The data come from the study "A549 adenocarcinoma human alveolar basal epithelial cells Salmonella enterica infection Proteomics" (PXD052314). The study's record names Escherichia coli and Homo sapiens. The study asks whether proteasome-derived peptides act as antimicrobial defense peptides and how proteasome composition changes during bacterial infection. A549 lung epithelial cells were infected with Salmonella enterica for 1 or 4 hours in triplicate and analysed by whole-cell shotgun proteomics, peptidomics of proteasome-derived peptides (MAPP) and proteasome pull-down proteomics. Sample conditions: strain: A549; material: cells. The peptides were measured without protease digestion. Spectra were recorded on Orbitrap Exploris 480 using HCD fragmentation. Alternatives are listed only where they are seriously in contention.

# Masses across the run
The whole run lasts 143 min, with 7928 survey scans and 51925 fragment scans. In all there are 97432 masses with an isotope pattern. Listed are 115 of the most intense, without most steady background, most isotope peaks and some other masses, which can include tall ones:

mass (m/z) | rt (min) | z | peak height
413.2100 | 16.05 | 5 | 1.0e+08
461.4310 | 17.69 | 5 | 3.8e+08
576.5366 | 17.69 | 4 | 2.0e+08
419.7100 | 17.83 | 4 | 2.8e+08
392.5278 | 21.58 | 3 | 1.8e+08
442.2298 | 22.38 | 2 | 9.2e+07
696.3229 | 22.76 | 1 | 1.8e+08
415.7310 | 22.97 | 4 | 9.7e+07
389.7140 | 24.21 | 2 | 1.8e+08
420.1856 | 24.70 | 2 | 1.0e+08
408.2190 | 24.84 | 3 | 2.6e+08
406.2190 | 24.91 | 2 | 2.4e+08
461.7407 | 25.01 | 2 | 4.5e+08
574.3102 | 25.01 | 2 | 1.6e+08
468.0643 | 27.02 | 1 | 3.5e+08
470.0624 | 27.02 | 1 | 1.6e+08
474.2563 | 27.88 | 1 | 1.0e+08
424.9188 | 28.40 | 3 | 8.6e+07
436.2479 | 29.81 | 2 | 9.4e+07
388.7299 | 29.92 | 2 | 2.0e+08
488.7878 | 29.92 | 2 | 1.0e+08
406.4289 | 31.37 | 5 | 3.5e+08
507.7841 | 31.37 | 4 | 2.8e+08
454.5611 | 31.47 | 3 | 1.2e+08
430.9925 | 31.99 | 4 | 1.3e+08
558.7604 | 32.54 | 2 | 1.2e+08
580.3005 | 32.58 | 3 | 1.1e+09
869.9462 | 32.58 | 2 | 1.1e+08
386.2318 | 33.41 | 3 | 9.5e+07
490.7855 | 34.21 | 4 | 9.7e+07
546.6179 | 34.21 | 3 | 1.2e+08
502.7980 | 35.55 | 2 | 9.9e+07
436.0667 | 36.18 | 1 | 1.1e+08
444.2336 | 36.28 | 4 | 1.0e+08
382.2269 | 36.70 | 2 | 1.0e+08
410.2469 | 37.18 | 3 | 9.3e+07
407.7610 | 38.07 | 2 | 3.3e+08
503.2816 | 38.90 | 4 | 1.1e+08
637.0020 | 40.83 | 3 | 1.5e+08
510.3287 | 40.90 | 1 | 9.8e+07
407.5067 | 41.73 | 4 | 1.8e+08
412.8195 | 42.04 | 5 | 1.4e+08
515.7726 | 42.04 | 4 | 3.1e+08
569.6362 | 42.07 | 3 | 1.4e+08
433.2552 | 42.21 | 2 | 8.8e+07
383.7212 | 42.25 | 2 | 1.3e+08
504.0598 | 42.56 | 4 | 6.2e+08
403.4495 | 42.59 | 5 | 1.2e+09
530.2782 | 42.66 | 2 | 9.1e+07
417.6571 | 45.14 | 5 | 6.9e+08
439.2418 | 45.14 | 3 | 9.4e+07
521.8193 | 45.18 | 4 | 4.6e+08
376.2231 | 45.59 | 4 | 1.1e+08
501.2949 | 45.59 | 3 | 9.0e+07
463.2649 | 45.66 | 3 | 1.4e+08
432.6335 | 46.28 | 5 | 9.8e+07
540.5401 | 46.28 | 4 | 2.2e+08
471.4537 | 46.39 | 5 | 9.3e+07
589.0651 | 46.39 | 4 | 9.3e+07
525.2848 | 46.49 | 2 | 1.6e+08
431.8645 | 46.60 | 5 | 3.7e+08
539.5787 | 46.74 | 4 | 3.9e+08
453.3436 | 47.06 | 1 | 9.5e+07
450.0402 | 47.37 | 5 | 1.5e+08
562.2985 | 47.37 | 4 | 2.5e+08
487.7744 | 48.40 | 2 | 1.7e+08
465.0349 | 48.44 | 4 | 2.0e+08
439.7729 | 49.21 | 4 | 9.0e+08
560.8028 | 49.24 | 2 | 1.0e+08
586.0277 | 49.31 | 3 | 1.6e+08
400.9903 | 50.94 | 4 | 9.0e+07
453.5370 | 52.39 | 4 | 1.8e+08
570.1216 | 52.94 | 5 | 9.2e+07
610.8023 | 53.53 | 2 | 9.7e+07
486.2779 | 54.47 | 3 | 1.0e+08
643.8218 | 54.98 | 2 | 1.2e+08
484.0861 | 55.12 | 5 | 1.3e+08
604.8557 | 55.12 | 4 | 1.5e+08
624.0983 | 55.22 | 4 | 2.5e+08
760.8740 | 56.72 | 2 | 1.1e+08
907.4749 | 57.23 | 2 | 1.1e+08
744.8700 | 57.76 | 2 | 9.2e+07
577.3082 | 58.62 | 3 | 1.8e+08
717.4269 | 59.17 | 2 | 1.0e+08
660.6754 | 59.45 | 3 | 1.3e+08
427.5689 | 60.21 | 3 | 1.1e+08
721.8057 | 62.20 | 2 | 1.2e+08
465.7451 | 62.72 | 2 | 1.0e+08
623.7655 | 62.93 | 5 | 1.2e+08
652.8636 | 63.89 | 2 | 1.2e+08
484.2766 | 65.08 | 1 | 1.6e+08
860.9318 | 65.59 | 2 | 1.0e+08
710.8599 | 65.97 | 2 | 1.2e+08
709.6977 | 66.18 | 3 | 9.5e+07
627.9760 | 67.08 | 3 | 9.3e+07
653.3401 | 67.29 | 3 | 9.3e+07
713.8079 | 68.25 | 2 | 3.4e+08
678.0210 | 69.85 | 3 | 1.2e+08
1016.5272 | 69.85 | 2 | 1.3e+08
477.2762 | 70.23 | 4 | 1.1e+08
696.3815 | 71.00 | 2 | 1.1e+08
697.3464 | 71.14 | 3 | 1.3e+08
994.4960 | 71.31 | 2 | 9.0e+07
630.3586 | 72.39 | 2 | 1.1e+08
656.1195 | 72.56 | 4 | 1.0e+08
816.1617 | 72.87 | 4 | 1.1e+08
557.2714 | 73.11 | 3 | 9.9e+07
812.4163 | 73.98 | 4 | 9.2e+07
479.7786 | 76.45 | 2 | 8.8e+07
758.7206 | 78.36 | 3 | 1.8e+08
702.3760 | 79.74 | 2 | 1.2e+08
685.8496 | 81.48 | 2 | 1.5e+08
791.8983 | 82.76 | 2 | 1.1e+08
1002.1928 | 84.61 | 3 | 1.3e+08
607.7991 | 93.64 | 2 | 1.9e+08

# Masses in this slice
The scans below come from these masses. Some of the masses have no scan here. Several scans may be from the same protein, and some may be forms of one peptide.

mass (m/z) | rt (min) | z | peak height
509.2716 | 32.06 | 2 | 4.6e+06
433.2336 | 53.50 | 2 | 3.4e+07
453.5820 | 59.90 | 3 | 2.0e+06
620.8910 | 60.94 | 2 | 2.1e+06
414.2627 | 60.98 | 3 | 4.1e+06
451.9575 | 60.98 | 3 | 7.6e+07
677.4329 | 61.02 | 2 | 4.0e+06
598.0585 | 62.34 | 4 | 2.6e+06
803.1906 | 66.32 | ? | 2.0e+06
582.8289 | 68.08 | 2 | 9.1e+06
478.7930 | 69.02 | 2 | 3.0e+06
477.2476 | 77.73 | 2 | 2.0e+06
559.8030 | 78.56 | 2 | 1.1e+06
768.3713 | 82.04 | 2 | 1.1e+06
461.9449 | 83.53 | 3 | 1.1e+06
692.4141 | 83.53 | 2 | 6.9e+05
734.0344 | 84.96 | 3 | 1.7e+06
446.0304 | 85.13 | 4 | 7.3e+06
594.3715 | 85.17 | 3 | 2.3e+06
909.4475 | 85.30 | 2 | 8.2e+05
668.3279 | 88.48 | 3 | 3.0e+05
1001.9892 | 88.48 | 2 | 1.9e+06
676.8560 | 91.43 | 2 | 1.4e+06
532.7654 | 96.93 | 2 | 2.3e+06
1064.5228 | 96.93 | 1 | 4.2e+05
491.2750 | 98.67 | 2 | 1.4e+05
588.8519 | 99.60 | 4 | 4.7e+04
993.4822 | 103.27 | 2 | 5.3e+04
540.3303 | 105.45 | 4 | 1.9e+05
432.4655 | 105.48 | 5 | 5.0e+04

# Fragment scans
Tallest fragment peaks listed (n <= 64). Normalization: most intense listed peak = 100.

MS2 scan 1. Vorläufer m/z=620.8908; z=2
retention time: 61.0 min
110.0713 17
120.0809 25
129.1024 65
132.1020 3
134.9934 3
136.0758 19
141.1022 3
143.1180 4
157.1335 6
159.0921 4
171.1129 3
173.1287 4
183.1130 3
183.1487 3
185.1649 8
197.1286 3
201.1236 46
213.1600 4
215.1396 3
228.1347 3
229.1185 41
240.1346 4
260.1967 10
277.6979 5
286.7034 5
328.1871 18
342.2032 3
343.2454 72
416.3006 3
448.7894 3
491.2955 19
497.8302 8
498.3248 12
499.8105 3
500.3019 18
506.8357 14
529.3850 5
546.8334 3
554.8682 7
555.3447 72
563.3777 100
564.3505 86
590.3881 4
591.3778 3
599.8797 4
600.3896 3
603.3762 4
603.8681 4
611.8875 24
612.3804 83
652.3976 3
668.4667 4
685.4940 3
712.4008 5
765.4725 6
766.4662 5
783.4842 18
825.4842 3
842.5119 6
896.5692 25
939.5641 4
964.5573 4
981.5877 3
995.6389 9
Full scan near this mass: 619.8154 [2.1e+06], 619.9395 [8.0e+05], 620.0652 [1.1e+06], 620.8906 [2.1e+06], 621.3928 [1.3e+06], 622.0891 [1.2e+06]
Peptide: DLVLDRIRKL
ID confidence: 99%
Alternative assignments: nothing close
Source protein: Tubulin alpha-1B chain (TUBA1B, P68363) (or a close relative)
Explained peaks: 132.1020: y1+ | 185.1649: int. LV-CO | 201.1236: a2+ | 213.1600: int. LV | 229.1185: b2+ | 260.1967: y2+ | 328.1871: b3+ | 343.2454: y5++ | 416.3006: y3+ | 448.7894: y7-NH3++ | 491.2955: b8++ | 497.8302: y8-H2O++ | 498.3248: y8-NH3++ | 506.8357: y8++ | 529.3850: y4+ | 546.8334: b9-NH3++ | 554.8682: y9-NH3++ | 555.3447: b9++ | 563.3777: y9++ | 611.8875: precursor-H2O++ | 612.3804: precursor-NH3++ | 712.4008: b6+ | 783.4842: y6-NH3+ | 825.4842: b7+ | 896.5692: y7-NH3+ | 964.5573: b8-NH3+ | 981.5877: b8+ | 995.6389: y8-NH3+

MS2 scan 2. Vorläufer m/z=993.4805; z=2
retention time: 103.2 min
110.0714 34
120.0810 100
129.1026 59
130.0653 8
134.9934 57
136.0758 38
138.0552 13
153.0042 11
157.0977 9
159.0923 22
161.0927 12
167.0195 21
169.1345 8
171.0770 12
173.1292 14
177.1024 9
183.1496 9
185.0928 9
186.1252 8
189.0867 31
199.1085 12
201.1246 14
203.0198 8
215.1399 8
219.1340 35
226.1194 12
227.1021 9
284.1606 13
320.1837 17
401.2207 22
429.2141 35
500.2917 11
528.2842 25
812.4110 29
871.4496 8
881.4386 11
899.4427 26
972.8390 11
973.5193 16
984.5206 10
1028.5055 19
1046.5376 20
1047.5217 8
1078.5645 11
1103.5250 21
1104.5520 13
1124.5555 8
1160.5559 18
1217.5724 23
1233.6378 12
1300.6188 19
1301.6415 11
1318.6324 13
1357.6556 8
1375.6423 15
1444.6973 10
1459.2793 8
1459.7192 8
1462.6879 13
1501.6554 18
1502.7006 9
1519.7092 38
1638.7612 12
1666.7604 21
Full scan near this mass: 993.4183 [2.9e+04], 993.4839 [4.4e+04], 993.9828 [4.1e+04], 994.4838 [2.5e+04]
Peptide: (pyro)-QGFLVFHSFGGGTGSGFTSL
ID confidence: 90%
Alternative assignments: nothing close
Source protein: Tubulin alpha-1B chain (TUBA1B, P68363) (or a close relative)
Explained peaks: 110.0714: Imm-H | 120.0810: Imm-F | 161.0927: int. TS-CO | 171.0770: int. TS-H2O | 189.0867: int. TS | 201.1246: y2-H2O+ | 219.1340: y2+ | 320.1837: y3+ | 401.2207: a4+ | 429.2141: b4+ | 500.2917: a5+ | 528.2842: b5+ | 812.4110: b7+ | 871.4496: a8+ | 881.4386: b8-H2O+ | 899.4427: b8+ | 1028.5055: b9-H2O+ | 1103.5250: b10+ | 1160.5559: b11+ | 1217.5724: b12+ | 1300.6188: b13-H2O+ | 1318.6324: b13+ | 1357.6556: b14-H2O+ | 1375.6423: b14+ | 1462.6879: b15+ | 1519.7092: b16+ | 1666.7604: b17+

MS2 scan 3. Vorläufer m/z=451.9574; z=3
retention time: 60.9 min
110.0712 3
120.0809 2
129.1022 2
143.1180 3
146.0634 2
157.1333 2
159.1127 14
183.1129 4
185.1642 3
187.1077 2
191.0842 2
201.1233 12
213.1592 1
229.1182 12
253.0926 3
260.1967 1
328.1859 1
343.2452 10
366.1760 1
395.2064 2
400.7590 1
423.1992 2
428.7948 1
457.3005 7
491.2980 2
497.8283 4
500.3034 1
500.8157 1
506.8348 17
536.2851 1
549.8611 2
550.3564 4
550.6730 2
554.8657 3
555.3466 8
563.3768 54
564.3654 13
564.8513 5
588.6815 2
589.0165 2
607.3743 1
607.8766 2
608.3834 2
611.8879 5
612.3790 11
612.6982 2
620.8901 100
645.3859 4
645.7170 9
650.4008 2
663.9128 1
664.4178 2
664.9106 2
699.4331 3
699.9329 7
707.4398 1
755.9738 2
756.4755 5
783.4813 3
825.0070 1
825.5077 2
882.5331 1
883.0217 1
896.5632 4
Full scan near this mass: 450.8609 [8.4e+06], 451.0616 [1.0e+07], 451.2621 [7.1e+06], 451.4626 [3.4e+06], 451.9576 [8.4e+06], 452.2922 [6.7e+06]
Compared with scan 1, the neutral mass is about 113.08 Da heavier. Shared peaks include scan 1's y2+, y5++, y8++ and y9++. Moved by the same mass, divided by the ion's charge: scan 1's b9++ to 611.8879 (b10++ here).
Peptide: IDLVLDRIRKL
ID confidence: 99%
Alternative assignments: nothing close
Source protein: Tubulin alpha-1B chain (TUBA1B, P68363) (or a close relative)
Explained peaks: 185.1642: int. LV-CO | 201.1233: a2+ | 213.1592: int. LV | 229.1182: b2+ | 260.1967: y2+ | 328.1859: int. DLV | 343.2452: y5++ | 400.7590: y6++ | 457.3005: y7++ | 497.8283: y8-H2O++ | 506.8348: y8++ | 554.8657: y9-NH3++ | 563.3768: y9++ | 611.8879: b10++ | 612.3790: y10-NH3++ | 620.8901: y10++ | 783.4813: y6-NH3+ | 896.5632: y7-NH3+

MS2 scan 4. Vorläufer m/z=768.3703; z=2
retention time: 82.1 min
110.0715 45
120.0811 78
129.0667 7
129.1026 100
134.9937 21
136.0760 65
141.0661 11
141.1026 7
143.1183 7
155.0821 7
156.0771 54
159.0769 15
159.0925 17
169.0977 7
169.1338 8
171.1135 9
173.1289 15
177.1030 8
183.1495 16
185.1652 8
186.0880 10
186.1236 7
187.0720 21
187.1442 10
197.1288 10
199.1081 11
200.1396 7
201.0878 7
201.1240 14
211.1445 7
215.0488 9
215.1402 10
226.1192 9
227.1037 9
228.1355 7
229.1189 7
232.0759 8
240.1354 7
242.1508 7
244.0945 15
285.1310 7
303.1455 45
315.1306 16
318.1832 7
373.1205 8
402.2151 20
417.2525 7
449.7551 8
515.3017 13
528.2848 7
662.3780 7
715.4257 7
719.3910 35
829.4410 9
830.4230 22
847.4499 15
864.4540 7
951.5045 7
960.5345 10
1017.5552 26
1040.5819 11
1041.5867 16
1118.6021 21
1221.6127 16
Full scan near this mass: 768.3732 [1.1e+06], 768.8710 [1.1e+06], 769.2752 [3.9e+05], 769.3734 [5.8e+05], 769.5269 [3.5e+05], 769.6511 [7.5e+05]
Peptide: ADQCTGLQGFLVFH
ID confidence: 99%
Alternative assignments: nothing close
Source protein: Tubulin alpha-1B chain (TUBA1B, P68363) (or a close relative)
Explained peaks: 110.0715: Imm-H | 120.0811: Imm-F | 143.1183: int. GL-CO | 156.0771: y1+ | 159.0769: a2+ | 171.1135: int. GL | 186.0880: int. QG | 187.0720: b2+ | 232.0759: int. QC | 242.1508: int. LQ | 244.0945: int. DQ | 303.1455: y2+ | 315.1306: b3+ | 318.1832: int. GFL | 402.2151: y3+ | 417.2525: int. GFLV | 515.3017: y4+ | 719.3910: y6+ | 830.4230: y7-NH3+ | 847.4499: y7+ | 960.5345: y8+ | 1017.5552: y9+ | 1118.6021: y10+ | 1221.6127: y11+

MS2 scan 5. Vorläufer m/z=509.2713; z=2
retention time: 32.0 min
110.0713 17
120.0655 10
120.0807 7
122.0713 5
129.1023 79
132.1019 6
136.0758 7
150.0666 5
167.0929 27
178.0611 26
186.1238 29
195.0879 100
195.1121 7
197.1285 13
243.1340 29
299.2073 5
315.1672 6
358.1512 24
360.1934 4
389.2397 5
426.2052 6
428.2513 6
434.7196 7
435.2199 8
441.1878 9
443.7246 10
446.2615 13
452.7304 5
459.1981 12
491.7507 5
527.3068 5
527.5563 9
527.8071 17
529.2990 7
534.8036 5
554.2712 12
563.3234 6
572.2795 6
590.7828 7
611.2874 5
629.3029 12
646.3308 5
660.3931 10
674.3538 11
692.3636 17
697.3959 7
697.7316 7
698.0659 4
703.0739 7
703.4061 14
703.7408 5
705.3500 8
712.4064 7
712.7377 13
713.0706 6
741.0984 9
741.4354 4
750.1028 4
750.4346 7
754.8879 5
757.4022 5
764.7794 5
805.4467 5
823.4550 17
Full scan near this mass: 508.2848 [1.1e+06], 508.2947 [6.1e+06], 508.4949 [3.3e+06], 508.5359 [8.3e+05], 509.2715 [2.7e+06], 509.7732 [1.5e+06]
Peptide: GHYTIGKEI
ID confidence: 99%
Alternative assignments: nothing close
Source protein: Tubulin alpha-1B chain (TUBA1B, P68363) (or a close relative)
Explained peaks: 110.0713: Imm-H | 132.1019: y1+ | 136.0758: Imm-Y | 167.0929: a2+ | 186.1238: int. GK | 195.0879: b2+ | 243.1340: y2-H2O+ | 299.2073: int. IGK | 315.1672: int. GKE | 358.1512: b3+ | 389.2397: y3+ | 428.2513: y4-H2O+ | 434.7196: b8-H2O++ | 435.2199: b8-H2O++ M+1 | 441.1878: b4-H2O+ | 443.7246: b8++ | 446.2615: y4+ | 459.1981: b4+ | 554.2712: b5-H2O+ | 572.2795: b5+ | 629.3029: b6+ | 660.3931: y6+ | 757.4022: b7+ | 805.4467: y7-H2O+ | 823.4550: y7+

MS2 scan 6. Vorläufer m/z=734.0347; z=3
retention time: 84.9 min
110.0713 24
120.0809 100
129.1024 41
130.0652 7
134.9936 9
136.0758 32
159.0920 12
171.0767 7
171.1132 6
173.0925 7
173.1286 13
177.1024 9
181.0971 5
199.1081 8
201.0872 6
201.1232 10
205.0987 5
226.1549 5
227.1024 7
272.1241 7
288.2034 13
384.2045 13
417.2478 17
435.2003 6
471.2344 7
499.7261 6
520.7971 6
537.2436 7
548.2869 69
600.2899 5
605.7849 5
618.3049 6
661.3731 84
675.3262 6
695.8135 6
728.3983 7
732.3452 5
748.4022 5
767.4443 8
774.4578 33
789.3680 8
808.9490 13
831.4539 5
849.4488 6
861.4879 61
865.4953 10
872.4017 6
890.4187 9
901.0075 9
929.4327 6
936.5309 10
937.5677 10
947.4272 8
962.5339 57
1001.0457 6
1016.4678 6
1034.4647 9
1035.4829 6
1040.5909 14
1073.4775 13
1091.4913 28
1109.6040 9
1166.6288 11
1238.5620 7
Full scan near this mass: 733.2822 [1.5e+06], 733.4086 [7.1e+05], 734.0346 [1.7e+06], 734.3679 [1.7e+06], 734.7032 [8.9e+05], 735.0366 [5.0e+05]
Peptide: VFHSFGGGTGSGFTSLLMERL
ID confidence: 99%
Alternative assignments: nothing close
Source protein: Tubulin alpha-1B chain (TUBA1B, P68363) (or a close relative)
Explained peaks: 110.0713: Imm-H | 120.0809: Imm-F | 173.1286: int. SL-CO | 177.1024: int. FG-CO | 201.1232: int. SL | 205.0987: int. FG | 288.2034: y2+ | 384.2045: b3+ | 417.2478: y3+ | 471.2344: b4+ | 537.2436: b12-H2O++ | 548.2869: y4+ | 600.2899: b5-H2O+ | 618.3049: b5+ | 661.3731: y5+ | 675.3262: b6+ | 732.3452: b7+ | 774.4578: y6+ | 789.3680: b8+ | 861.4879: y7+ | 872.4017: b9-H2O+ | 890.4187: b9+ | 929.4327: b10-H2O+ | 947.4272: b10+ | 962.5339: y8+ | 1016.4678: b11-H2O+ | 1034.4647: b11+ | 1073.4775: b12-H2O+ | 1091.4913: b12+ | 1109.6040: y9+ | 1166.6288: y10+ | 1238.5620: b13+

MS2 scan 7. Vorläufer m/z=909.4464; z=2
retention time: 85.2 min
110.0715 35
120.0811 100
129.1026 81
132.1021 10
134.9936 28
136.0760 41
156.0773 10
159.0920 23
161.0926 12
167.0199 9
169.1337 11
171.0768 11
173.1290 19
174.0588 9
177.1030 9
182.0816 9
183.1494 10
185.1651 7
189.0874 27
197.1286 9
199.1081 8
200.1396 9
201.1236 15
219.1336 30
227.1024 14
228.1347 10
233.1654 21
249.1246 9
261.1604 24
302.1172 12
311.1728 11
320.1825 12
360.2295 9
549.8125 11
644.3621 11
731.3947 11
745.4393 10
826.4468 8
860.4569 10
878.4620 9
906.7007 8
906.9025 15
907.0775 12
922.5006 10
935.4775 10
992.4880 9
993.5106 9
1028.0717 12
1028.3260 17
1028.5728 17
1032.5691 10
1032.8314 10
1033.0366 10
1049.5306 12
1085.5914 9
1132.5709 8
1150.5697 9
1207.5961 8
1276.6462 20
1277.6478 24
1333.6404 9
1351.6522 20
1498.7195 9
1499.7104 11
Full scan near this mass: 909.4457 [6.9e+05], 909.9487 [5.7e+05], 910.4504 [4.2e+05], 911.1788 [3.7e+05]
Compared with scan 2, the neutral mass is about 168.07 Da lighter. Recurring here: scan 2's y2+ and y3+. Shifted by that mass: that scan's b10+ to 935.4775 (b8+ here), b11+ to 992.4880 (b9+ here), b13+ to 1150.5697 (b11+ here), b14+ to 1207.5961 (b12+ here), b16+ to 1351.6522 (b14+ here).
Peptide: FLVFHSFGGGTGSGFTSL
ID confidence: 99%
Alternative assignments: nothing close
Source protein: Tubulin alpha-1B chain (TUBA1B, P68363) (or a close relative)
Explained peaks: 110.0715: Imm-H | 120.0811: Imm-F | 132.1021: y1+ | 201.1236: y2-H2O+ | 219.1336: y2+ | 233.1654: a2+ | 261.1604: b2+ | 320.1825: y3+ | 360.2295: b3+ | 644.3621: b5+ | 731.3947: b6+ | 860.4569: b7-H2O+ | 878.4620: b7+ | 935.4775: b8+ | 992.4880: b9+ | 1049.5306: b10+ | 1132.5709: b11-H2O+ | 1150.5697: b11+ | 1207.5961: b12+ | 1333.6404: b14-H2O+ | 1351.6522: b14+ | 1498.7195: b15+ | 1499.7104: b15+ M+1

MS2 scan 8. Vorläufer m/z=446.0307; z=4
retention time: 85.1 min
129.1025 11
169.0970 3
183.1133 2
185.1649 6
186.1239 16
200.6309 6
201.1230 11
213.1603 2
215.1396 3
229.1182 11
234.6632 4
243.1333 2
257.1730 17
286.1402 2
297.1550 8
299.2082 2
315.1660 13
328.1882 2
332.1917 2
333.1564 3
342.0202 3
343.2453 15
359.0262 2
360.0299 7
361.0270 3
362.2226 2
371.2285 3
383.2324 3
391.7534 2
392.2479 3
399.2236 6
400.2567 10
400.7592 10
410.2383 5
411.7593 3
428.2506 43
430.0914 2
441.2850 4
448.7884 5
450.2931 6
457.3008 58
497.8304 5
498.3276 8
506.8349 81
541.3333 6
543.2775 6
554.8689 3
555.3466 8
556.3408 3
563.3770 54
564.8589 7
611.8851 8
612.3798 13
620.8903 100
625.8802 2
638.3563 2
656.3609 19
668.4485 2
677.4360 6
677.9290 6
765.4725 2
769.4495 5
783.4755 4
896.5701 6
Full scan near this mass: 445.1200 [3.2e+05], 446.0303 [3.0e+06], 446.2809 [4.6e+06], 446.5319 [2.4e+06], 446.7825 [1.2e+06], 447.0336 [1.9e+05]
Against scan 3, the neutral mass is about 427.24 Da heavier. The peaks in common include scan 3's y5++, y6++, y7++, y8++, y9++ and y10++. Moved by the same mass: scan 3's b2+ to 656.3609 (b6+ here).
Peptide: GKEIIDLVLDRIRKL
ID confidence: 99%
Alternative assignments: nothing close
Source protein: Tubulin alpha-1B chain (TUBA1B, P68363) (or a close relative)
Explained peaks: 169.0970: b2-NH3+ | 185.1649: int. LV-CO | 186.1239: b2+ | 201.1230: int. ID-CO | 213.1603: int. LV | 215.1396: int. EI-CO | 229.1182: int. ID | 243.1333: int. EI | 297.1550: b3-H2O+ | 315.1660: b3+ | 328.1882: int. DLV | 343.2453: y5++ | 371.2285: int. KEI | 391.7534: y6-H2O++ | 392.2479: y6-NH3++ | 400.2567: a4+ | 400.7592: y6++ | 410.2383: b4-H2O+ | 428.2506: b4+ | 448.7884: y7-NH3++ | 457.3008: y7++ | 497.8304: y8-H2O++ | 506.8349: y8++ | 541.3333: b5+ | 554.8689: y9-NH3++ | 563.3770: y9++ | 611.8851: y10-H2O++ | 612.3798: y10-NH3++ | 620.8903: y10++ | 638.3563: b6-H2O+ | 656.3609: b6+ | 677.4360: y11++ | 769.4495: b7+ | 896.5701: y7-NH3+

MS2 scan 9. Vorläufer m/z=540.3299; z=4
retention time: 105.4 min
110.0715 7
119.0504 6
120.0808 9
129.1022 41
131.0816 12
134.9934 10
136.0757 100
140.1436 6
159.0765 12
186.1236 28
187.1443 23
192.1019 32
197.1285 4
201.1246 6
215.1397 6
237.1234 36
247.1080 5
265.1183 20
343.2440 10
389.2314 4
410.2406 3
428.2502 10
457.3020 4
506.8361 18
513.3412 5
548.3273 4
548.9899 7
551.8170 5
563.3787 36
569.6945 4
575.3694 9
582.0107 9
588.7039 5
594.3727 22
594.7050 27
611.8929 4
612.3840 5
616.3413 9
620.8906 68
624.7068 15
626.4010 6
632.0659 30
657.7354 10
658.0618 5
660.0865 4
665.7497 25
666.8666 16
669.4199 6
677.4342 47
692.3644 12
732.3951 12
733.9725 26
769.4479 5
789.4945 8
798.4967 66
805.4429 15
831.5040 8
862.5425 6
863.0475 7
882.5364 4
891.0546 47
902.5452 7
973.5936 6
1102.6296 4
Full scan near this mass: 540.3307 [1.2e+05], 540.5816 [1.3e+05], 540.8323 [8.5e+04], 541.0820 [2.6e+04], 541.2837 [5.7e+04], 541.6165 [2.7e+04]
Compared with scan 8, the neutral mass is about 377.20 Da heavier. Shared peaks include that scan's y5++, y7++, y8++, y9++, y10++ and y11++. Shifted by that mass: scan 8's b3+ to 692.3644 (b6+ here), b4+ to 805.4429 (b7+ here).
Peptide: YTIGKEIIDLVLDRIRKL
ID confidence: 99%
Alternative assignments: nothing close
Source protein: Tubulin alpha-1B chain (TUBA1B, P68363) (or a close relative)
Explained peaks: 136.0757: Imm-Y | 186.1236: int. GK | 187.1443: int. TI-CO | 197.1285: int. TI-H2O | 215.1397: int. TI | 237.1234: a2+ | 247.1080: b2-H2O+ | 265.1183: b2+ | 343.2440: y5++ | 428.2502: int. IGKE | 457.3020: y7++ | 506.8361: y8++ | 563.3787: y9++ | 575.3694: y14+++ | 594.3727: y15+++ | 594.7050: y15+++ M+1 | 611.8929: y10-H2O++ | 612.3840: y10-NH3++ | 620.8906: y10++ | 632.0659: y16+++ | 665.7497: y17+++ | 677.4342: y11++ | 692.3644: b6+ | 733.9725: y12++ | 789.4945: y13-H2O++ | 798.4967: y13++ | 805.4429: b7+ | 862.5425: y14++ | 863.0475: y14++ M+1 | 882.5364: y15-NH3++ | 891.0546: y15++

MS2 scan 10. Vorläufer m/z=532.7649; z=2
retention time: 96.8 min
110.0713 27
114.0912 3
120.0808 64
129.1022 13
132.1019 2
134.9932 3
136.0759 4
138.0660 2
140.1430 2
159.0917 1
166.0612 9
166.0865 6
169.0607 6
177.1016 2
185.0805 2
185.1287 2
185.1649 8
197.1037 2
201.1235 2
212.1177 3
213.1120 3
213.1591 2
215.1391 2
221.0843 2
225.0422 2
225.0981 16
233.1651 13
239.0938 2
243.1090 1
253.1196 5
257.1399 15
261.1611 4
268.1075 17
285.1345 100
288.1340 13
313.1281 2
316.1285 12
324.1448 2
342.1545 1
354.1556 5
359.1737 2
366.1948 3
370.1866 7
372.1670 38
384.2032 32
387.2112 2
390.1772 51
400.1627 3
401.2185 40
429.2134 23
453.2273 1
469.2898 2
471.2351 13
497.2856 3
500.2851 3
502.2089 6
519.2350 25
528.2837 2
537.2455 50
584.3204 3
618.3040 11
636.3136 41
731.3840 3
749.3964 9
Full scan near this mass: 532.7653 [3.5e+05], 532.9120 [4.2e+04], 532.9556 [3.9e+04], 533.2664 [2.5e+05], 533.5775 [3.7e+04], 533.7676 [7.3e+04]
Peptide: (pyro)-QGFLVFHSF
ID confidence: 99%
Alternative assignments: nothing close
Source protein: Tubulin alpha-1B chain (TUBA1B, P68363) (or a close relative)
Explained peaks: 110.0713: Imm-H | 120.0808: Imm-F | 166.0865: y1+ | 169.0607: b2+ | 185.1649: int. LV-CO | 197.1037: int. HS-CO | 213.1591: int. LV | 225.0981: int. HS | 233.1651: int. FL-CO | 253.1196: y2+ | 257.1399: int. FH-CO | 261.1611: int. FL | 285.1345: int. FH | 288.1340: a3+ | 316.1285: b3+ | 366.1948: y6-H2O++ | 372.1670: y3-H2O+ | 384.2032: int. VFH | 390.1772: y3+ | 401.2185: a4+ | 429.2134: b4+ | 471.2351: int. VFHS | 497.2856: int. LVFH | 500.2851: a5+ | 519.2350: y4-H2O+ | 528.2837: b5+ | 537.2455: y4+ | 618.3040: y5-H2O+ | 636.3136: y5+ | 731.3840: y6-H2O+ | 749.3964: y6+

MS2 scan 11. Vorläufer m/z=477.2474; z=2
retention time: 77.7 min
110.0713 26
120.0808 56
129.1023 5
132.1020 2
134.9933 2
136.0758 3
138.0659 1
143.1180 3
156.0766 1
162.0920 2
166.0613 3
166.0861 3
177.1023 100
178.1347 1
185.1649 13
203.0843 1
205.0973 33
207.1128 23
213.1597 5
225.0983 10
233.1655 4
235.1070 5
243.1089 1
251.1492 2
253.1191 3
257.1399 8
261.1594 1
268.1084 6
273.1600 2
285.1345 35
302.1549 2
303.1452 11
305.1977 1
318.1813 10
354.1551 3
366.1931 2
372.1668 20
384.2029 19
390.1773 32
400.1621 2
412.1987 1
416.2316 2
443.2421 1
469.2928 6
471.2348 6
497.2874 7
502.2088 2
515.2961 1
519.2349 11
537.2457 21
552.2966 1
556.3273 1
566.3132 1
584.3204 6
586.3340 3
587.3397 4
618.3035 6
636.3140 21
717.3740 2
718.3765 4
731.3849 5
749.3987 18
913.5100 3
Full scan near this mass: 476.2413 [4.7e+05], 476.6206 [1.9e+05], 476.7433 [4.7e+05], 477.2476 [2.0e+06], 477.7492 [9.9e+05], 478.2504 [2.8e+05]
Relative to scan 10, the neutral mass is about 111.03 Da lighter. Recurring here: scan 10's y1+, y2+, y3+, y4+, y5+ and y6+. Moved by the same mass: that scan's b3+ to 205.0973 (b2+ here), b4+ to 318.1813 (b3+ here).
Peptide: GFLVFHSF
ID confidence: 95%
Alternative assignments: nothing close
Source protein: Tubulin alpha-1B chain (TUBA1B, P68363) (or a close relative)
Explained peaks: 110.0713: Imm-H | 120.0808: Imm-F | 166.0861: y1+ | 177.1023: a2+ | 185.1649: int. LV-CO | 205.0973: b2+ | 213.1597: int. LV | 225.0983: int. HS | 233.1655: int. FL-CO | 235.1070: y2-H2O+ | 253.1191: y2+ | 257.1399: int. FH-CO | 261.1594: int. FL | 285.1345: int. FH | 318.1813: b3+ | 372.1668: y3-H2O+ | 384.2029: int. VFH | 390.1773: y3+ | 471.2348: int. VFHS | 497.2874: int. LVFH | 519.2349: y4-H2O+ | 537.2457: y4+ | 618.3035: y5-H2O+ | 636.3140: y5+ | 731.3849: y6-H2O+ | 749.3987: y6+
Probable second peptide in the scan: SFMAVIHF (2+, m/z 476.24): 303.1452: y2+ | 416.2316: y3+ | 515.2961: y4+ | 586.3340: y5+ | 717.3740: y6+

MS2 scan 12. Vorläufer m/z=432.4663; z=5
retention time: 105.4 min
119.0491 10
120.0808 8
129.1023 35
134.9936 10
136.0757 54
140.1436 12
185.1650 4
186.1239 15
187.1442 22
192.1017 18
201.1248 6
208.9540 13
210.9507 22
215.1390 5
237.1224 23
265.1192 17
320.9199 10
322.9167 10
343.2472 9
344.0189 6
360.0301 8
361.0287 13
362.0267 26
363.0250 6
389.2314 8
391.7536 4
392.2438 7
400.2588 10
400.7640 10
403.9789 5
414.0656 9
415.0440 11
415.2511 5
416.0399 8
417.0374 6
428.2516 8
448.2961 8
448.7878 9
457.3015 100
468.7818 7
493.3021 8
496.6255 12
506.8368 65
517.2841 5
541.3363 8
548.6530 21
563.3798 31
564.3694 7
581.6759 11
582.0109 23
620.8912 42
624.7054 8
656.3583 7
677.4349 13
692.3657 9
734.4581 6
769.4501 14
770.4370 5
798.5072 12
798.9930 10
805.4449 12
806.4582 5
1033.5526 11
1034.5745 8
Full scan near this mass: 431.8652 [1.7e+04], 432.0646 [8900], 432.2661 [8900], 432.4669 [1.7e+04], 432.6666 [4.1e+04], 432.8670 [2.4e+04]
Same neutral mass as scan 9, in a different charge state and at about the same time. Recurring here: that scan's b7+, y5++, y7++, y8++, y9++, y10++, y11++ and y13++.
Peptide: YTIGKEIIDLVLDRIRKL
ID confidence: 99%
Alternative assignments: nothing close
Source protein: Tubulin alpha-1B chain (TUBA1B, P68363) (or a close relative)
Explained peaks: 136.0757: Imm-Y | 186.1239: int. GK | 187.1442: int. TI-CO | 215.1390: int. TI | 237.1224: a2+ | 265.1192: b2+ | 343.2472: y5++ | 391.7536: y6-H2O++ | 392.2438: y6-NH3++ | 400.2588: int. TIGK | 400.7640: y6++ | 428.2516: int. IGKE | 448.2961: y7-H2O++ | 448.7878: y7-NH3++ | 457.3015: y7++ | 506.8368: y8++ | 517.2841: b9++ | 563.3798: y9++ | 581.6759: b15+++ | 582.0109: b15+++ M+1 | 620.8912: y10++ | 677.4349: y11++ | 692.3657: b6+ | 798.5072: y13++ | 805.4449: b7+ | 806.4582: b14-H2O++ | 1033.5526: b9+

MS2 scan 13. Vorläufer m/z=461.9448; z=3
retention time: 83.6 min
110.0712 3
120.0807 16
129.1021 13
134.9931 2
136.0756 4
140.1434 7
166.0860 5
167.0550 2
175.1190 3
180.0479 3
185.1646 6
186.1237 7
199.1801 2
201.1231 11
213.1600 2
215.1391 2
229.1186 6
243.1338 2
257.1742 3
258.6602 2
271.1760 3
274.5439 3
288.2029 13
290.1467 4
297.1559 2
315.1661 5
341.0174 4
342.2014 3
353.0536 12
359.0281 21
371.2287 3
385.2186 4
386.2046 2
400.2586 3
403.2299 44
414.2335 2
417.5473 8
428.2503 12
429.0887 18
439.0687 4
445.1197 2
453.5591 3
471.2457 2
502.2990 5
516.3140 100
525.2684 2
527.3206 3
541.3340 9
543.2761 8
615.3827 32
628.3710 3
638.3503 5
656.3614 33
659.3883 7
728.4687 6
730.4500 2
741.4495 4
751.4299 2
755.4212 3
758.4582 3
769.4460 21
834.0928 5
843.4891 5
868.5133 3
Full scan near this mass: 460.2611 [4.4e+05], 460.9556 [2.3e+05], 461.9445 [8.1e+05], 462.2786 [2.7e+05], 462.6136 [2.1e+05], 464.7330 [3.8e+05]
Against scan 8, this peptide measures about 397.28 Da lighter. Recurring here: scan 8's b2+, b3+, b4+, b5+, b6+ and b7+. Moved by the same mass, divided by the ion's charge: scan 8's y7++ to 258.6602 (y4++ here).
Peptide: GKEIIDLVLDRI
ID confidence: 99%
Alternative assignments: nothing close
Source protein: Tubulin alpha-1B chain (TUBA1B, P68363) (or a close relative)
Explained peaks: 185.1646: int. LV-CO | 186.1237: b2+ | 201.1231: int. ID-CO | 213.1600: int. LV | 215.1391: int. EI-CO | 229.1186: int. ID | 243.1338: int. EI | 258.6602: y4++ | 288.2029: y2+ | 297.1559: b3-H2O+ | 315.1661: b3+ | 342.2014: int. IID | 371.2287: int. KEI | 385.2186: y3-H2O+ | 386.2046: y3-NH3+ | 400.2586: a4+ | 403.2299: y3+ | 428.2503: b4+ | 471.2457: int. EIID | 516.3140: y4+ | 541.3340: b5+ | 615.3827: y5+ | 628.3710: a6+ | 638.3503: b6-H2O+ | 656.3614: b6+ | 728.4687: y6+ | 741.4495: a7+ | 751.4299: b7-H2O+ | 769.4460: b7+ | 843.4891: y7+ | 868.5133: b8+

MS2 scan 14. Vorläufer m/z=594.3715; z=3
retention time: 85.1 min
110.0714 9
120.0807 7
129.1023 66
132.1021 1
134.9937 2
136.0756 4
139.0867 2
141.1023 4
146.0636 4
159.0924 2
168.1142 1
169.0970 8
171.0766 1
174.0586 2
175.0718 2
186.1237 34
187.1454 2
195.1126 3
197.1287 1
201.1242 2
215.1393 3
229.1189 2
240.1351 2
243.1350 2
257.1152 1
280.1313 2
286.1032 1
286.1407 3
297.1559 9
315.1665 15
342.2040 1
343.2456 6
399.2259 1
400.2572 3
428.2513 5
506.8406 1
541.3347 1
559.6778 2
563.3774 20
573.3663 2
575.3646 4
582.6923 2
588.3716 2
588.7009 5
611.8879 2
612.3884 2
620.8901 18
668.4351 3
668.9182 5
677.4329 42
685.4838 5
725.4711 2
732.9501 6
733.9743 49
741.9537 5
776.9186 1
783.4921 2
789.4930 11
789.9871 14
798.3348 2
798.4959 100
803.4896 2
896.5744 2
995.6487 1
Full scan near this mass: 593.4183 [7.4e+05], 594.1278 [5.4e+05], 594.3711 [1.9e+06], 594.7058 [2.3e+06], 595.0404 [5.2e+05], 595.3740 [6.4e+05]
The same neutral mass as scan 8, in a different charge state and at about the same time. Recurring here: that scan's b3+, b4+, b5+, y5++, y8++, y9++, y10++ and y11++.
Peptide: GKEIIDLVLDRIRKL
ID confidence: 99%
Alternative assignments: nothing close
Source protein: Tubulin alpha-1B chain (TUBA1B, P68363) (or a close relative)
Explained peaks: 132.1021: y1+ | 168.1142: b2-H2O+ | 169.0970: b2-NH3+ | 186.1237: b2+ | 201.1242: int. ID-CO | 215.1393: int. EI-CO | 229.1189: int. ID | 243.1350: int. EI | 297.1559: b3-H2O+ | 315.1665: b3+ | 342.2040: int. IID | 343.2456: y5++ | 400.2572: a4+ | 428.2513: b4+ | 506.8406: y8++ | 541.3347: b5+ | 563.3774: y9++ | 575.3646: y14+++ | 588.3716: precursor-H2O+++ | 588.7009: precursor-NH3+++ | 611.8879: y10-H2O++ | 612.3884: y10-H2O++ M+1 | 620.8901: y10++ | 668.9182: y11-NH3++ | 677.4329: y11++ | 685.4838: y5+ | 733.9743: y12++ | 789.4930: y13-H2O++ | 789.9871: y13-NH3++ | 798.4959: y13++ | 896.5744: y7-NH3+

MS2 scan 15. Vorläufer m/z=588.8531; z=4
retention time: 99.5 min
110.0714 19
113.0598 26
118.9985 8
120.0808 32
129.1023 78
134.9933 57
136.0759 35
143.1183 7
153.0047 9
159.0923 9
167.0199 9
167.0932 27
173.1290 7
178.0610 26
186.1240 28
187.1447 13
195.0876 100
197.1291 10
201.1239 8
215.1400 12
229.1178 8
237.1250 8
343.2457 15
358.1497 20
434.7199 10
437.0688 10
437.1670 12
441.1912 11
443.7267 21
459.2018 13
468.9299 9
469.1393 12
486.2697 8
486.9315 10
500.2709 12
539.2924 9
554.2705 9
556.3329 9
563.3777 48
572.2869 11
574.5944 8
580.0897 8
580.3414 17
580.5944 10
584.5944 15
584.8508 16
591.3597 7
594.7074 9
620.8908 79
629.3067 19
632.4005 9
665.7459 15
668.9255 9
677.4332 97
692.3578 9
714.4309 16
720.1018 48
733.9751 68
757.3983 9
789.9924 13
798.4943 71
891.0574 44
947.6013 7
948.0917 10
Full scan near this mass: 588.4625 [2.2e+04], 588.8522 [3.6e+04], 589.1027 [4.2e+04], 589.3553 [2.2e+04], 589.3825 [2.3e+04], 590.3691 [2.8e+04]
Compared with scan 12, this peptide measures about 194.09 Da heavier. Recurring here: scan 12's y5++, y9++, y10++, y11++ and y13++. Shifted by that mass: scan 12's b2+ to 459.2018 (b4+ here).
Peptide: GHYTIGKEIIDLVLDRIRKL
ID confidence: 90%
Alternative assignments: nothing close
Source protein: Tubulin alpha-1B chain (TUBA1B, P68363) (or a close relative)
Explained peaks: 110.0714: Imm-H | 136.0759: Imm-Y | 167.0932: a2+ | 186.1240: int. GK | 187.1447: int. TI-CO | 195.0876: b2+ | 197.1291: int. TI-H2O | 201.1239: int. ID-CO | 215.1400: int. TI | 229.1178: int. ID | 343.2457: y5++ | 358.1497: b3+ | 434.7199: b8-H2O++ | 441.1912: b4-H2O+ | 443.7267: b8++ | 459.2018: b4+ | 500.2709: b9++ | 554.2705: b5-H2O+ | 563.3777: y9++ | 572.2869: b5+ | 574.5944: y19++++ | 584.5944: precursor-NH3++++ | 584.8508: precursor-NH3++++ M+1 | 620.8908: y10++ | 629.3067: b6+ | 665.7459: y17+++ | 668.9255: y11-NH3++ | 677.4332: y11++ | 720.1018: y18+++ | 733.9751: y12++ | 757.3983: b7+ | 789.9924: y13-NH3++ | 798.4943: y13++ | 891.0574: y15++ | 947.6013: y16++

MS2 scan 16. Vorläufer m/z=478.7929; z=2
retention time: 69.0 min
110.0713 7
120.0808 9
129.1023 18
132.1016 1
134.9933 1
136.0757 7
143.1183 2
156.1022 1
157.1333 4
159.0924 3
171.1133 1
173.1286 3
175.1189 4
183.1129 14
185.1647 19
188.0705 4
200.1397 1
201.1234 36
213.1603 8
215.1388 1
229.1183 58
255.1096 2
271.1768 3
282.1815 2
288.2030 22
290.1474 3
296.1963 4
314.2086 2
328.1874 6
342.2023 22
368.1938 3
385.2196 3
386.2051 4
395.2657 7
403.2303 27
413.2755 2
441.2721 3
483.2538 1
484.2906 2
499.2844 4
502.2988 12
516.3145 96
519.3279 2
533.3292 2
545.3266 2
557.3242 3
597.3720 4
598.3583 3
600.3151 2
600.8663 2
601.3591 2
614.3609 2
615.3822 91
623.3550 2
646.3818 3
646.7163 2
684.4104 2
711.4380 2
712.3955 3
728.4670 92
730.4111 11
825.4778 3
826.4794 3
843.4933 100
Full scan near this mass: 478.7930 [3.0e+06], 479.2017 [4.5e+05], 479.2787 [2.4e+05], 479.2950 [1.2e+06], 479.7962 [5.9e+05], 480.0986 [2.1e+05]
Compared with scan 13, this peptide measures about 427.24 Da lighter. Recurring here: scan 13's y2+, y3+, y4+, y5+, y6+ and y7+. Shifted by that mass: scan 13's b6+ to 229.1183 (b2+ here), b7+ to 342.2023 (b3+ here), b8+ to 441.2721 (b4+ here).
Peptide: IDLVLDRI
ID confidence: 98%
Alternative assignments: nothing close
Source protein: Tubulin alpha-1B chain (TUBA1B, P68363) (or a close relative)
Explained peaks: 132.1016: y1+ | 185.1647: int. LV-CO | 201.1234: a2+ | 213.1603: int. LV | 229.1183: b2+ | 271.1768: y2-NH3+ | 288.2030: y2+ | 314.2086: a3+ | 328.1874: int. DLV | 342.2023: b3+ | 385.2196: y3-H2O+ | 386.2051: y3-NH3+ | 403.2303: y3+ | 413.2755: a4+ | 441.2721: b4+ | 484.2906: int. VLDR | 499.2844: y4-NH3+ | 516.3145: y4+ | 597.3720: y5-H2O+ | 598.3583: y5-NH3+ | 615.3822: y5+ | 711.4380: y6-NH3+ | 728.4670: y6+ | 825.4778: b7+ | 843.4933: y7+

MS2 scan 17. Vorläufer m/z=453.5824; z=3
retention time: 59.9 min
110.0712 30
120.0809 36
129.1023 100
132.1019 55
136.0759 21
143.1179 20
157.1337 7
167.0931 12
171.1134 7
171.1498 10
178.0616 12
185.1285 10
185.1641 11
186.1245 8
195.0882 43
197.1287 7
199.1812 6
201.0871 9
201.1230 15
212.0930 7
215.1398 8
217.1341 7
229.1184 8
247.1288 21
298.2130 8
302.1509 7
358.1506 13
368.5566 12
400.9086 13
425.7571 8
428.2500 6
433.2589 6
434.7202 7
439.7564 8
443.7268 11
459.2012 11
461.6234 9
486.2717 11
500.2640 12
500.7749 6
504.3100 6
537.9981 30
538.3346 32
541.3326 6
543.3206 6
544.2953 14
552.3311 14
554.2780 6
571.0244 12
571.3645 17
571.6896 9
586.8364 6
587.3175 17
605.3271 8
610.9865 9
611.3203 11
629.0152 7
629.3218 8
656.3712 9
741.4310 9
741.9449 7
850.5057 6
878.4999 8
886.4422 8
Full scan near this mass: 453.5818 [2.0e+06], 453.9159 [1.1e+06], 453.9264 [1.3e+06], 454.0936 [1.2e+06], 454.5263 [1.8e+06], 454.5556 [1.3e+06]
Against scan 5, this peptide measures about 341.20 Da heavier. The peaks in common include scan 5's b2+, b3+, b4+, b8++ and y1+.
Peptide: GHYTIGKEIIDL
ID confidence: 99%
Alternative assignments: nothing close
Source protein: Tubulin alpha-1B chain (TUBA1B, P68363) (or a close relative)
Explained peaks: 110.0712: Imm-H | 132.1019: y1+ | 136.0759: Imm-Y | 167.0931: a2+ | 195.0882: b2+ | 229.1184: y2-H2O+ | 247.1288: y2+ | 358.1506: b3+ | 428.2500: int. IGKE | 434.7202: b8-H2O++ | 443.7268: b8++ | 459.2012: b4+ | 500.2640: b9++ | 554.2780: b5-H2O+ | 886.4422: b8+

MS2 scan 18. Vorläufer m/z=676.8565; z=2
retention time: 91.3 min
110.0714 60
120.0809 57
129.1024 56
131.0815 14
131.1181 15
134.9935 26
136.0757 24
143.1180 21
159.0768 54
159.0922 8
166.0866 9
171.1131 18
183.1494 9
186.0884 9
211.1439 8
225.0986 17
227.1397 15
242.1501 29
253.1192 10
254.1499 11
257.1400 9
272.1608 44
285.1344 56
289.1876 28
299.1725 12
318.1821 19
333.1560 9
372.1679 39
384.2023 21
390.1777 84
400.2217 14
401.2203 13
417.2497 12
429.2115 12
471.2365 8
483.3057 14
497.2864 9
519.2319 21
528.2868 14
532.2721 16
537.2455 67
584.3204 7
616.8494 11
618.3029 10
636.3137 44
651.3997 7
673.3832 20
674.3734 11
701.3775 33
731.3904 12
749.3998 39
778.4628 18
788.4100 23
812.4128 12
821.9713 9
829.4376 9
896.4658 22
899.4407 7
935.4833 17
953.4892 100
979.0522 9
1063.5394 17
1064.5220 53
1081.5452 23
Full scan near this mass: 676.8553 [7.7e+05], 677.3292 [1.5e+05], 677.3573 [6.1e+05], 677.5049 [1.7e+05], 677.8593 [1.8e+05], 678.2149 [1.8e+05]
Against scan 11, this peptide measures about 399.22 Da heavier. Recurring here: scan 11's y1+, y2+, y3+, y4+, y5+ and y6+.
Peptide: TGLQGFLVFHSF
ID confidence: 99%
Alternative assignments: nothing close
Source protein: Tubulin alpha-1B chain (TUBA1B, P68363) (or a close relative)
Explained peaks: 110.0714: Imm-H | 120.0809: Imm-F | 131.0815: a2+ | 143.1180: int. GL-CO | 159.0768: b2+ | 166.0866: y1+ | 171.1131: int. GL | 186.0884: int. QG | 225.0986: int. HS | 242.1501: int. LQ | 253.1192: y2+ | 254.1499: b3-H2O+ | 257.1400: int. FH-CO | 272.1608: b3+ | 285.1344: int. FH | 299.1725: int. GLQ | 318.1821: int. GFL | 333.1560: int. QGF | 372.1679: y3-H2O+ | 384.2023: int. VFH | 390.1777: y3+ | 400.2217: b4+ | 417.2497: int. GFLV | 471.2365: int. VFHS | 497.2864: int. LVFH | 519.2319: y4-H2O+ | 532.2721: y9-H2O++ | 537.2455: y4+ | 618.3029: y5-H2O+ | 636.3137: y5+ | 731.3904: y6-H2O+ | 749.3998: y6+ | 896.4658: y7+ | 935.4833: y8-H2O+ | 953.4892: y8+ | 1063.5394: y9-H2O+ | 1064.5220: y9-NH3+ | 1081.5452: y9+

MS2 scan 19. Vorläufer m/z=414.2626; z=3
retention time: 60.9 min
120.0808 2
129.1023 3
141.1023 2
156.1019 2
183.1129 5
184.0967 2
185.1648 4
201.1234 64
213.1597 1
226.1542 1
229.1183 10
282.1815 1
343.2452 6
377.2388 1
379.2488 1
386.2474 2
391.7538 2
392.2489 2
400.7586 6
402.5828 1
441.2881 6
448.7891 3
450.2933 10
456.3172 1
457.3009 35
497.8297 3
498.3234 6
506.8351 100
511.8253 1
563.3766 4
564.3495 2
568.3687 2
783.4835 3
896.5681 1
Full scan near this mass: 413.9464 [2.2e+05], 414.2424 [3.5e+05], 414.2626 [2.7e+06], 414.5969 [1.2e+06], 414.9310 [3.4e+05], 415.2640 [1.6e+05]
The same neutral mass as scan 1, in a different charge state and at about the same time. Shared peaks include that scan's b2+, y5++, y8++ and y9++.
Peptide: DLVLDRIRKL
ID confidence: 99%
Alternative assignments: nothing close
Source protein: Tubulin alpha-1B chain (TUBA1B, P68363) (or a close relative)
Explained peaks: 185.1648: int. LV-CO | 201.1234: a2+ | 213.1597: int. LV | 229.1183: b2+ | 343.2452: y5++ | 391.7538: y6-H2O++ | 392.2489: y6-NH3++ | 400.7586: y6++ | 448.7891: y7-NH3++ | 457.3009: y7++ | 497.8297: y8-H2O++ | 498.3234: y8-NH3++ | 506.8351: y8++ | 563.3766: y9++ | 783.4835: y6-NH3+ | 896.5681: y7-NH3+

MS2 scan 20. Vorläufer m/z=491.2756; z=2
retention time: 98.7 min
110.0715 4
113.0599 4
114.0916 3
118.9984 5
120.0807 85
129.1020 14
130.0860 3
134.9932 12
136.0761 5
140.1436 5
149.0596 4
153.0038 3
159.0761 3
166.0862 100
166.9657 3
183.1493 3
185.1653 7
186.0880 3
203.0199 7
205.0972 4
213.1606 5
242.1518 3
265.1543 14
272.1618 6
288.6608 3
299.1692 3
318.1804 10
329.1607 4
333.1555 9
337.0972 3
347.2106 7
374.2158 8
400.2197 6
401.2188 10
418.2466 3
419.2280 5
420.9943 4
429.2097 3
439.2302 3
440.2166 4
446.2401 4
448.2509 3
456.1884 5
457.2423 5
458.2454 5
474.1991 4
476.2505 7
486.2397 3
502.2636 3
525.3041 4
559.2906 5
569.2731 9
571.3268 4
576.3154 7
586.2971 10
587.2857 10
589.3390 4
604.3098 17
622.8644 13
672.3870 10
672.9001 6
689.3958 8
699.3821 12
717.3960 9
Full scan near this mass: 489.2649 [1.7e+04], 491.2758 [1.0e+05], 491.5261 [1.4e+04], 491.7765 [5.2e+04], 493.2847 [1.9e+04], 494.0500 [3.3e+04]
Relative to scan 18, this peptide measures about 371.16 Da lighter. The peaks in common include that scan's b2+, b3+, b4+ and y1+. Shifted by that mass: that scan's y5+ to 265.1543 (y2+ here), y7+ to 525.3041 (y4+ here).
Peptide: TGLQGFLVF
ID confidence: 95%
Alternative assignments: nothing close
Source protein: Tubulin alpha-1B chain (TUBA1B, P68363) (or a close relative)
Explained peaks: 120.0807: Imm-F | 159.0761: b2+ | 166.0862: y1+ | 185.1653: int. LV-CO | 186.0880: int. QG | 205.0972: int. GF | 213.1606: int. LV | 242.1518: int. LQ | 265.1543: y2+ | 272.1618: b3+ | 299.1692: int. GLQ | 318.1804: int. GFL | 333.1555: int. QGF | 400.2197: b4+ | 439.2302: b5-H2O+ | 440.2166: b5-NH3+ | 446.2401: int. LQGF | 457.2423: b5+ | 525.3041: y4+ | 576.3154: a6+ | 586.2971: b6-H2O+ | 587.2857: b6-NH3+ | 604.3098: b6+ | 689.3958: a7+ | 699.3821: b7-H2O+ | 717.3960: b7+

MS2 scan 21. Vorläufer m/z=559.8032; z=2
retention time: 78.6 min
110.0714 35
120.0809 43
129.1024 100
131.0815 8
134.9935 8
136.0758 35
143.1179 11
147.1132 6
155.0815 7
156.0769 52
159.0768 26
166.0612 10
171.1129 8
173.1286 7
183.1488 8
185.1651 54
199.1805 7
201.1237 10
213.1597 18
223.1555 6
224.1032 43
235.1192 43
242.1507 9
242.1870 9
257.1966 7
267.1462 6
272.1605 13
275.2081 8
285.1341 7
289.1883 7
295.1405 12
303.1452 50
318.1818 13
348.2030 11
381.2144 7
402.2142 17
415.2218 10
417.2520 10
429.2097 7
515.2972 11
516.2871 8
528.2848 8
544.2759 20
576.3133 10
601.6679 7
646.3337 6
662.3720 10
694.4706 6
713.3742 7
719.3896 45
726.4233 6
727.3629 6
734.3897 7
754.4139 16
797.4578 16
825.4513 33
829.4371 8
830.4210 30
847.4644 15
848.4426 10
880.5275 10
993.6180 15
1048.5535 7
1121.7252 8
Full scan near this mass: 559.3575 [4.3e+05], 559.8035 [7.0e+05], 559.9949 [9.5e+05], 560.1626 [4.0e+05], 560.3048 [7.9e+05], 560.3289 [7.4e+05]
Relative to scan 20, the neutral mass is about 137.06 Da heavier. Recurring here: scan 20's b2+ and b3+. Moved by the same mass: that scan's y1+ to 303.1452 (y2+ here), y2+ to 402.2142 (y3+ here), y4+ to 662.3720 (y5+ here).
Peptide: TGLQGFLVFH
ID confidence: 99%
Alternative assignments: nothing close
Source protein: Tubulin alpha-1B chain (TUBA1B, P68363) (or a close relative)
Explained peaks: 110.0714: Imm-H | 120.0809: Imm-F | 131.0815: a2+ | 156.0769: y1+ | 159.0768: b2+ | 272.1605: b3+ | 285.1341: y2-H2O+ | 303.1452: y2+ | 318.1818: int. GFL | 402.2142: y3+ | 417.2520: int. GFLV | 515.2972: y4+ | 662.3720: y5+ | 719.3896: y6+ | 830.4210: y7-NH3+

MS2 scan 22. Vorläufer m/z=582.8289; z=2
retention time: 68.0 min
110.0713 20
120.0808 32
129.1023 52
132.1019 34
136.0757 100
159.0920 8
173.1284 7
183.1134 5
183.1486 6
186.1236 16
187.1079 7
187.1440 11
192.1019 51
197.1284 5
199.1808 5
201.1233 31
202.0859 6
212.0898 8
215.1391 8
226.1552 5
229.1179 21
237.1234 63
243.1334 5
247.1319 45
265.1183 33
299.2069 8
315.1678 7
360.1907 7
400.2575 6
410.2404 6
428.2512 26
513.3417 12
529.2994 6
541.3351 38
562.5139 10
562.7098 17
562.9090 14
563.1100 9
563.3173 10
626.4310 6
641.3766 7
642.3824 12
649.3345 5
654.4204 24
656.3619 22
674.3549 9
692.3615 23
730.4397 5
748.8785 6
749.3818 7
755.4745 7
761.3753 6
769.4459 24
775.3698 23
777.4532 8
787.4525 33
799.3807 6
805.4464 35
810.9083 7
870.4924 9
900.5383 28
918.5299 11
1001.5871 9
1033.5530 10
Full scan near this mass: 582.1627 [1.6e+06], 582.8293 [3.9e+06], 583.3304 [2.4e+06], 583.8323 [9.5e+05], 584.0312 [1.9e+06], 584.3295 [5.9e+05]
Relative to scan 17, the neutral mass is about 194.08 Da lighter. Shared peaks include that scan's y1+ and y2+. Shifted by that mass: that scan's b4+ to 265.1183 (b2+ here), b8+ to 692.3615 (b6+ here).
Peptide: YTIGKEIIDL
ID confidence: 99%
Alternative assignments: nothing close
Source protein: Tubulin alpha-1B chain (TUBA1B, P68363) (or a close relative)
Explained peaks: 132.1019: y1+ | 136.0757: Imm-Y | 186.1236: int. GK | 187.1440: int. TI-CO | 197.1284: int. TI-H2O | 215.1391: int. TI | 229.1179: y2-H2O+ | 237.1234: a2+ | 243.1334: int. EI | 247.1319: y2+ | 265.1183: b2+ | 299.2069: int. IGK | 315.1678: int. GKE | 360.1907: b3-H2O+ | 400.2575: int. TIGK | 428.2512: int. IGKE | 563.3173: b5+ | 674.3549: b6-H2O+ | 692.3615: b6+ | 730.4397: y6+ | 769.4459: y7-H2O+ | 777.4532: a7+ | 787.4525: y7+ | 805.4464: b7+ | 900.5383: y8+ | 918.5299: b8+ | 1001.5871: y9+ | 1033.5530: b9+

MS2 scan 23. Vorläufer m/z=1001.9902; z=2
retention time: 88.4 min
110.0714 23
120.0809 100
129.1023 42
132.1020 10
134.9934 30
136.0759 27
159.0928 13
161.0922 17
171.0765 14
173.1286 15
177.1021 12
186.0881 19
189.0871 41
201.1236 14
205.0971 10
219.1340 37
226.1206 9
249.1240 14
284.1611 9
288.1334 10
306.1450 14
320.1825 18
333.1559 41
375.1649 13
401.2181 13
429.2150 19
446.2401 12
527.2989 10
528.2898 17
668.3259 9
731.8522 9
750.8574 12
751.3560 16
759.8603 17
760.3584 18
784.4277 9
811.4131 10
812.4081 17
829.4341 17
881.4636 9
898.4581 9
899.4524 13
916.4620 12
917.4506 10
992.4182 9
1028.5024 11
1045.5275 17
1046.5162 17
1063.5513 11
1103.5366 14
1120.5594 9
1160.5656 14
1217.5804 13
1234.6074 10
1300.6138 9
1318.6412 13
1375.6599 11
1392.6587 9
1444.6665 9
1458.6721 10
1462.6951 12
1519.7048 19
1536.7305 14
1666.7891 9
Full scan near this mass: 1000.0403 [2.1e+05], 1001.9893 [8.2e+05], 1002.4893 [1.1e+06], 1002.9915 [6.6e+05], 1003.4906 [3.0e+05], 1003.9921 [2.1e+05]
Against scan 2, this peptide measures about 17.02 Da heavier. Shared peaks include scan 2's y2+ and y3+. Shifted by that mass: that scan's b4+ to 446.2401, b7+ to 829.4341, b8+ to 916.4620, b10+ to 1120.5594, b12+ to 1234.6074.
Peptide: QGFLVFHSFGGGTGSGFTSL
ID confidence: 99%
Alternative assignments: nothing close
Source protein: Tubulin alpha-1B chain (TUBA1B, P68363) (or a close relative)
Explained peaks: 110.0714: Imm-H | 120.0809: Imm-F | 132.1020: y1+ | 161.0922: int. TS-CO | 171.0765: int. TS-H2O | 177.1021: int. GF-CO | 186.0881: b2+ | 189.0871: int. TS | 201.1236: y2-H2O+ | 205.0971: int. GF | 219.1340: y2+ | 249.1240: int. FT | 288.1334: int. GFT-H2O | 306.1450: int. GFT | 320.1825: y3+ | 333.1559: b3+ | 429.2150: b4-NH3+ | 446.2401: b4+ | 527.2989: b5-H2O+ | 528.2898: b5-NH3+ | 668.3259: y7+ | 731.8522: b15-NH3++ | 751.3560: y8-H2O+ | 759.8603: b16-H2O++ | 760.3584: b16-NH3++ | 811.4131: b7-H2O+ | 812.4081: b7-NH3+ | 829.4341: b7+ | 898.4581: b8-H2O+ | 899.4524: b8-NH3+ | 916.4620: b8+ | 1045.5275: b9-H2O+ | 1046.5162: b9-NH3+ | 1063.5513: b9+ | 1103.5366: b10-NH3+ | 1120.5594: b10+ | 1160.5656: b11-NH3+ | 1217.5804: b12-NH3+ | 1234.6074: b12+ | 1318.6412: b13-NH3+ | 1375.6599: b14-NH3+ | 1392.6587: b14+ | 1458.6721: y15+ | 1462.6951: b15-NH3+ | 1519.7048: b16-NH3+ | 1536.7305: b16+ | 1666.7891: b17-NH3+

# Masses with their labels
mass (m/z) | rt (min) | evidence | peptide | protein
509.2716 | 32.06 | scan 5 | GHYTIGKEI | TUBA1B (or a close relative)
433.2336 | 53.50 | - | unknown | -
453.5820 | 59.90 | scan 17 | GHYTIGKEIIDL | TUBA1B (or a close relative)
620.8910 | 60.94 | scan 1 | DLVLDRIRKL | TUBA1B (or a close relative)
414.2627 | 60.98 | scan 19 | DLVLDRIRKL | TUBA1B (or a close relative)
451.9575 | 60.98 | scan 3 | IDLVLDRIRKL | TUBA1B (or a close relative)
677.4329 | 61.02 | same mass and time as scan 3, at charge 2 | IDLVLDRIRKL | TUBA1B (or a close relative)
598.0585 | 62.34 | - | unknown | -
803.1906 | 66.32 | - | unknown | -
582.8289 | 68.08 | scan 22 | YTIGKEIIDL | TUBA1B (or a close relative)
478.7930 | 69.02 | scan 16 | IDLVLDRI | TUBA1B (or a close relative)
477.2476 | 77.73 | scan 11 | GFLVFHSF | TUBA1B (or a close relative)
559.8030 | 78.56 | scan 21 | TGLQGFLVFH | TUBA1B (or a close relative)
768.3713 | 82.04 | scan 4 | ADQCTGLQGFLVFH | TUBA1B (or a close relative)
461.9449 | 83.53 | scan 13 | GKEIIDLVLDRI | TUBA1B (or a close relative)
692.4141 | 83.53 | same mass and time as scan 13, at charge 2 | GKEIIDLVLDRI | TUBA1B (or a close relative)
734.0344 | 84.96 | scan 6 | VFHSFGGGTGSGFTSLLMERL | TUBA1B (or a close relative)
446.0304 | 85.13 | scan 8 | GKEIIDLVLDRIRKL | TUBA1B (or a close relative)
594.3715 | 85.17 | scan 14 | GKEIIDLVLDRIRKL | TUBA1B (or a close relative)
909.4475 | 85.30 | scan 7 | FLVFHSFGGGTGSGFTSL | TUBA1B (or a close relative)
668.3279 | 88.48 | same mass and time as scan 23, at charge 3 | QGFLVFHSFGGGTGSGFTSL | TUBA1B (or a close relative)
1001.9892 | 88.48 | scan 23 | QGFLVFHSFGGGTGSGFTSL | TUBA1B (or a close relative)
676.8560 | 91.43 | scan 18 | TGLQGFLVFHSF | TUBA1B (or a close relative)
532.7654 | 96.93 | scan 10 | (pyro)-QGFLVFHSF | TUBA1B (or a close relative)
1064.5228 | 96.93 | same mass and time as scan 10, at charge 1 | (pyro)-QGFLVFHSF | TUBA1B (or a close relative)
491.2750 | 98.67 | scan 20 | TGLQGFLVF | TUBA1B (or a close relative)
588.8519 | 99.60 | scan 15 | GHYTIGKEIIDLVLDRIRKL | TUBA1B (or a close relative)
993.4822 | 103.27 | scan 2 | (pyro)-QGFLVFHSFGGGTGSGFTSL | TUBA1B (or a close relative)
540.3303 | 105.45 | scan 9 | YTIGKEIIDLVLDRIRKL | TUBA1B (or a close relative)
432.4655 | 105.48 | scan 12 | YTIGKEIIDLVLDRIRKL | TUBA1B (or a close relative)

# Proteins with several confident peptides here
- Scans 1, 2, 3, 4, 5, 6, 7, 8, 9, 10, 11, 12, 13, 14, 15, 16, 17, 18, 19, 20, 21, 22 and 23: 19 peptides of Tubulin alpha-1B chain (TUBA1B, P68363). These scans cover residues 106-157 of its 451 residues. Each could also come from a close relative.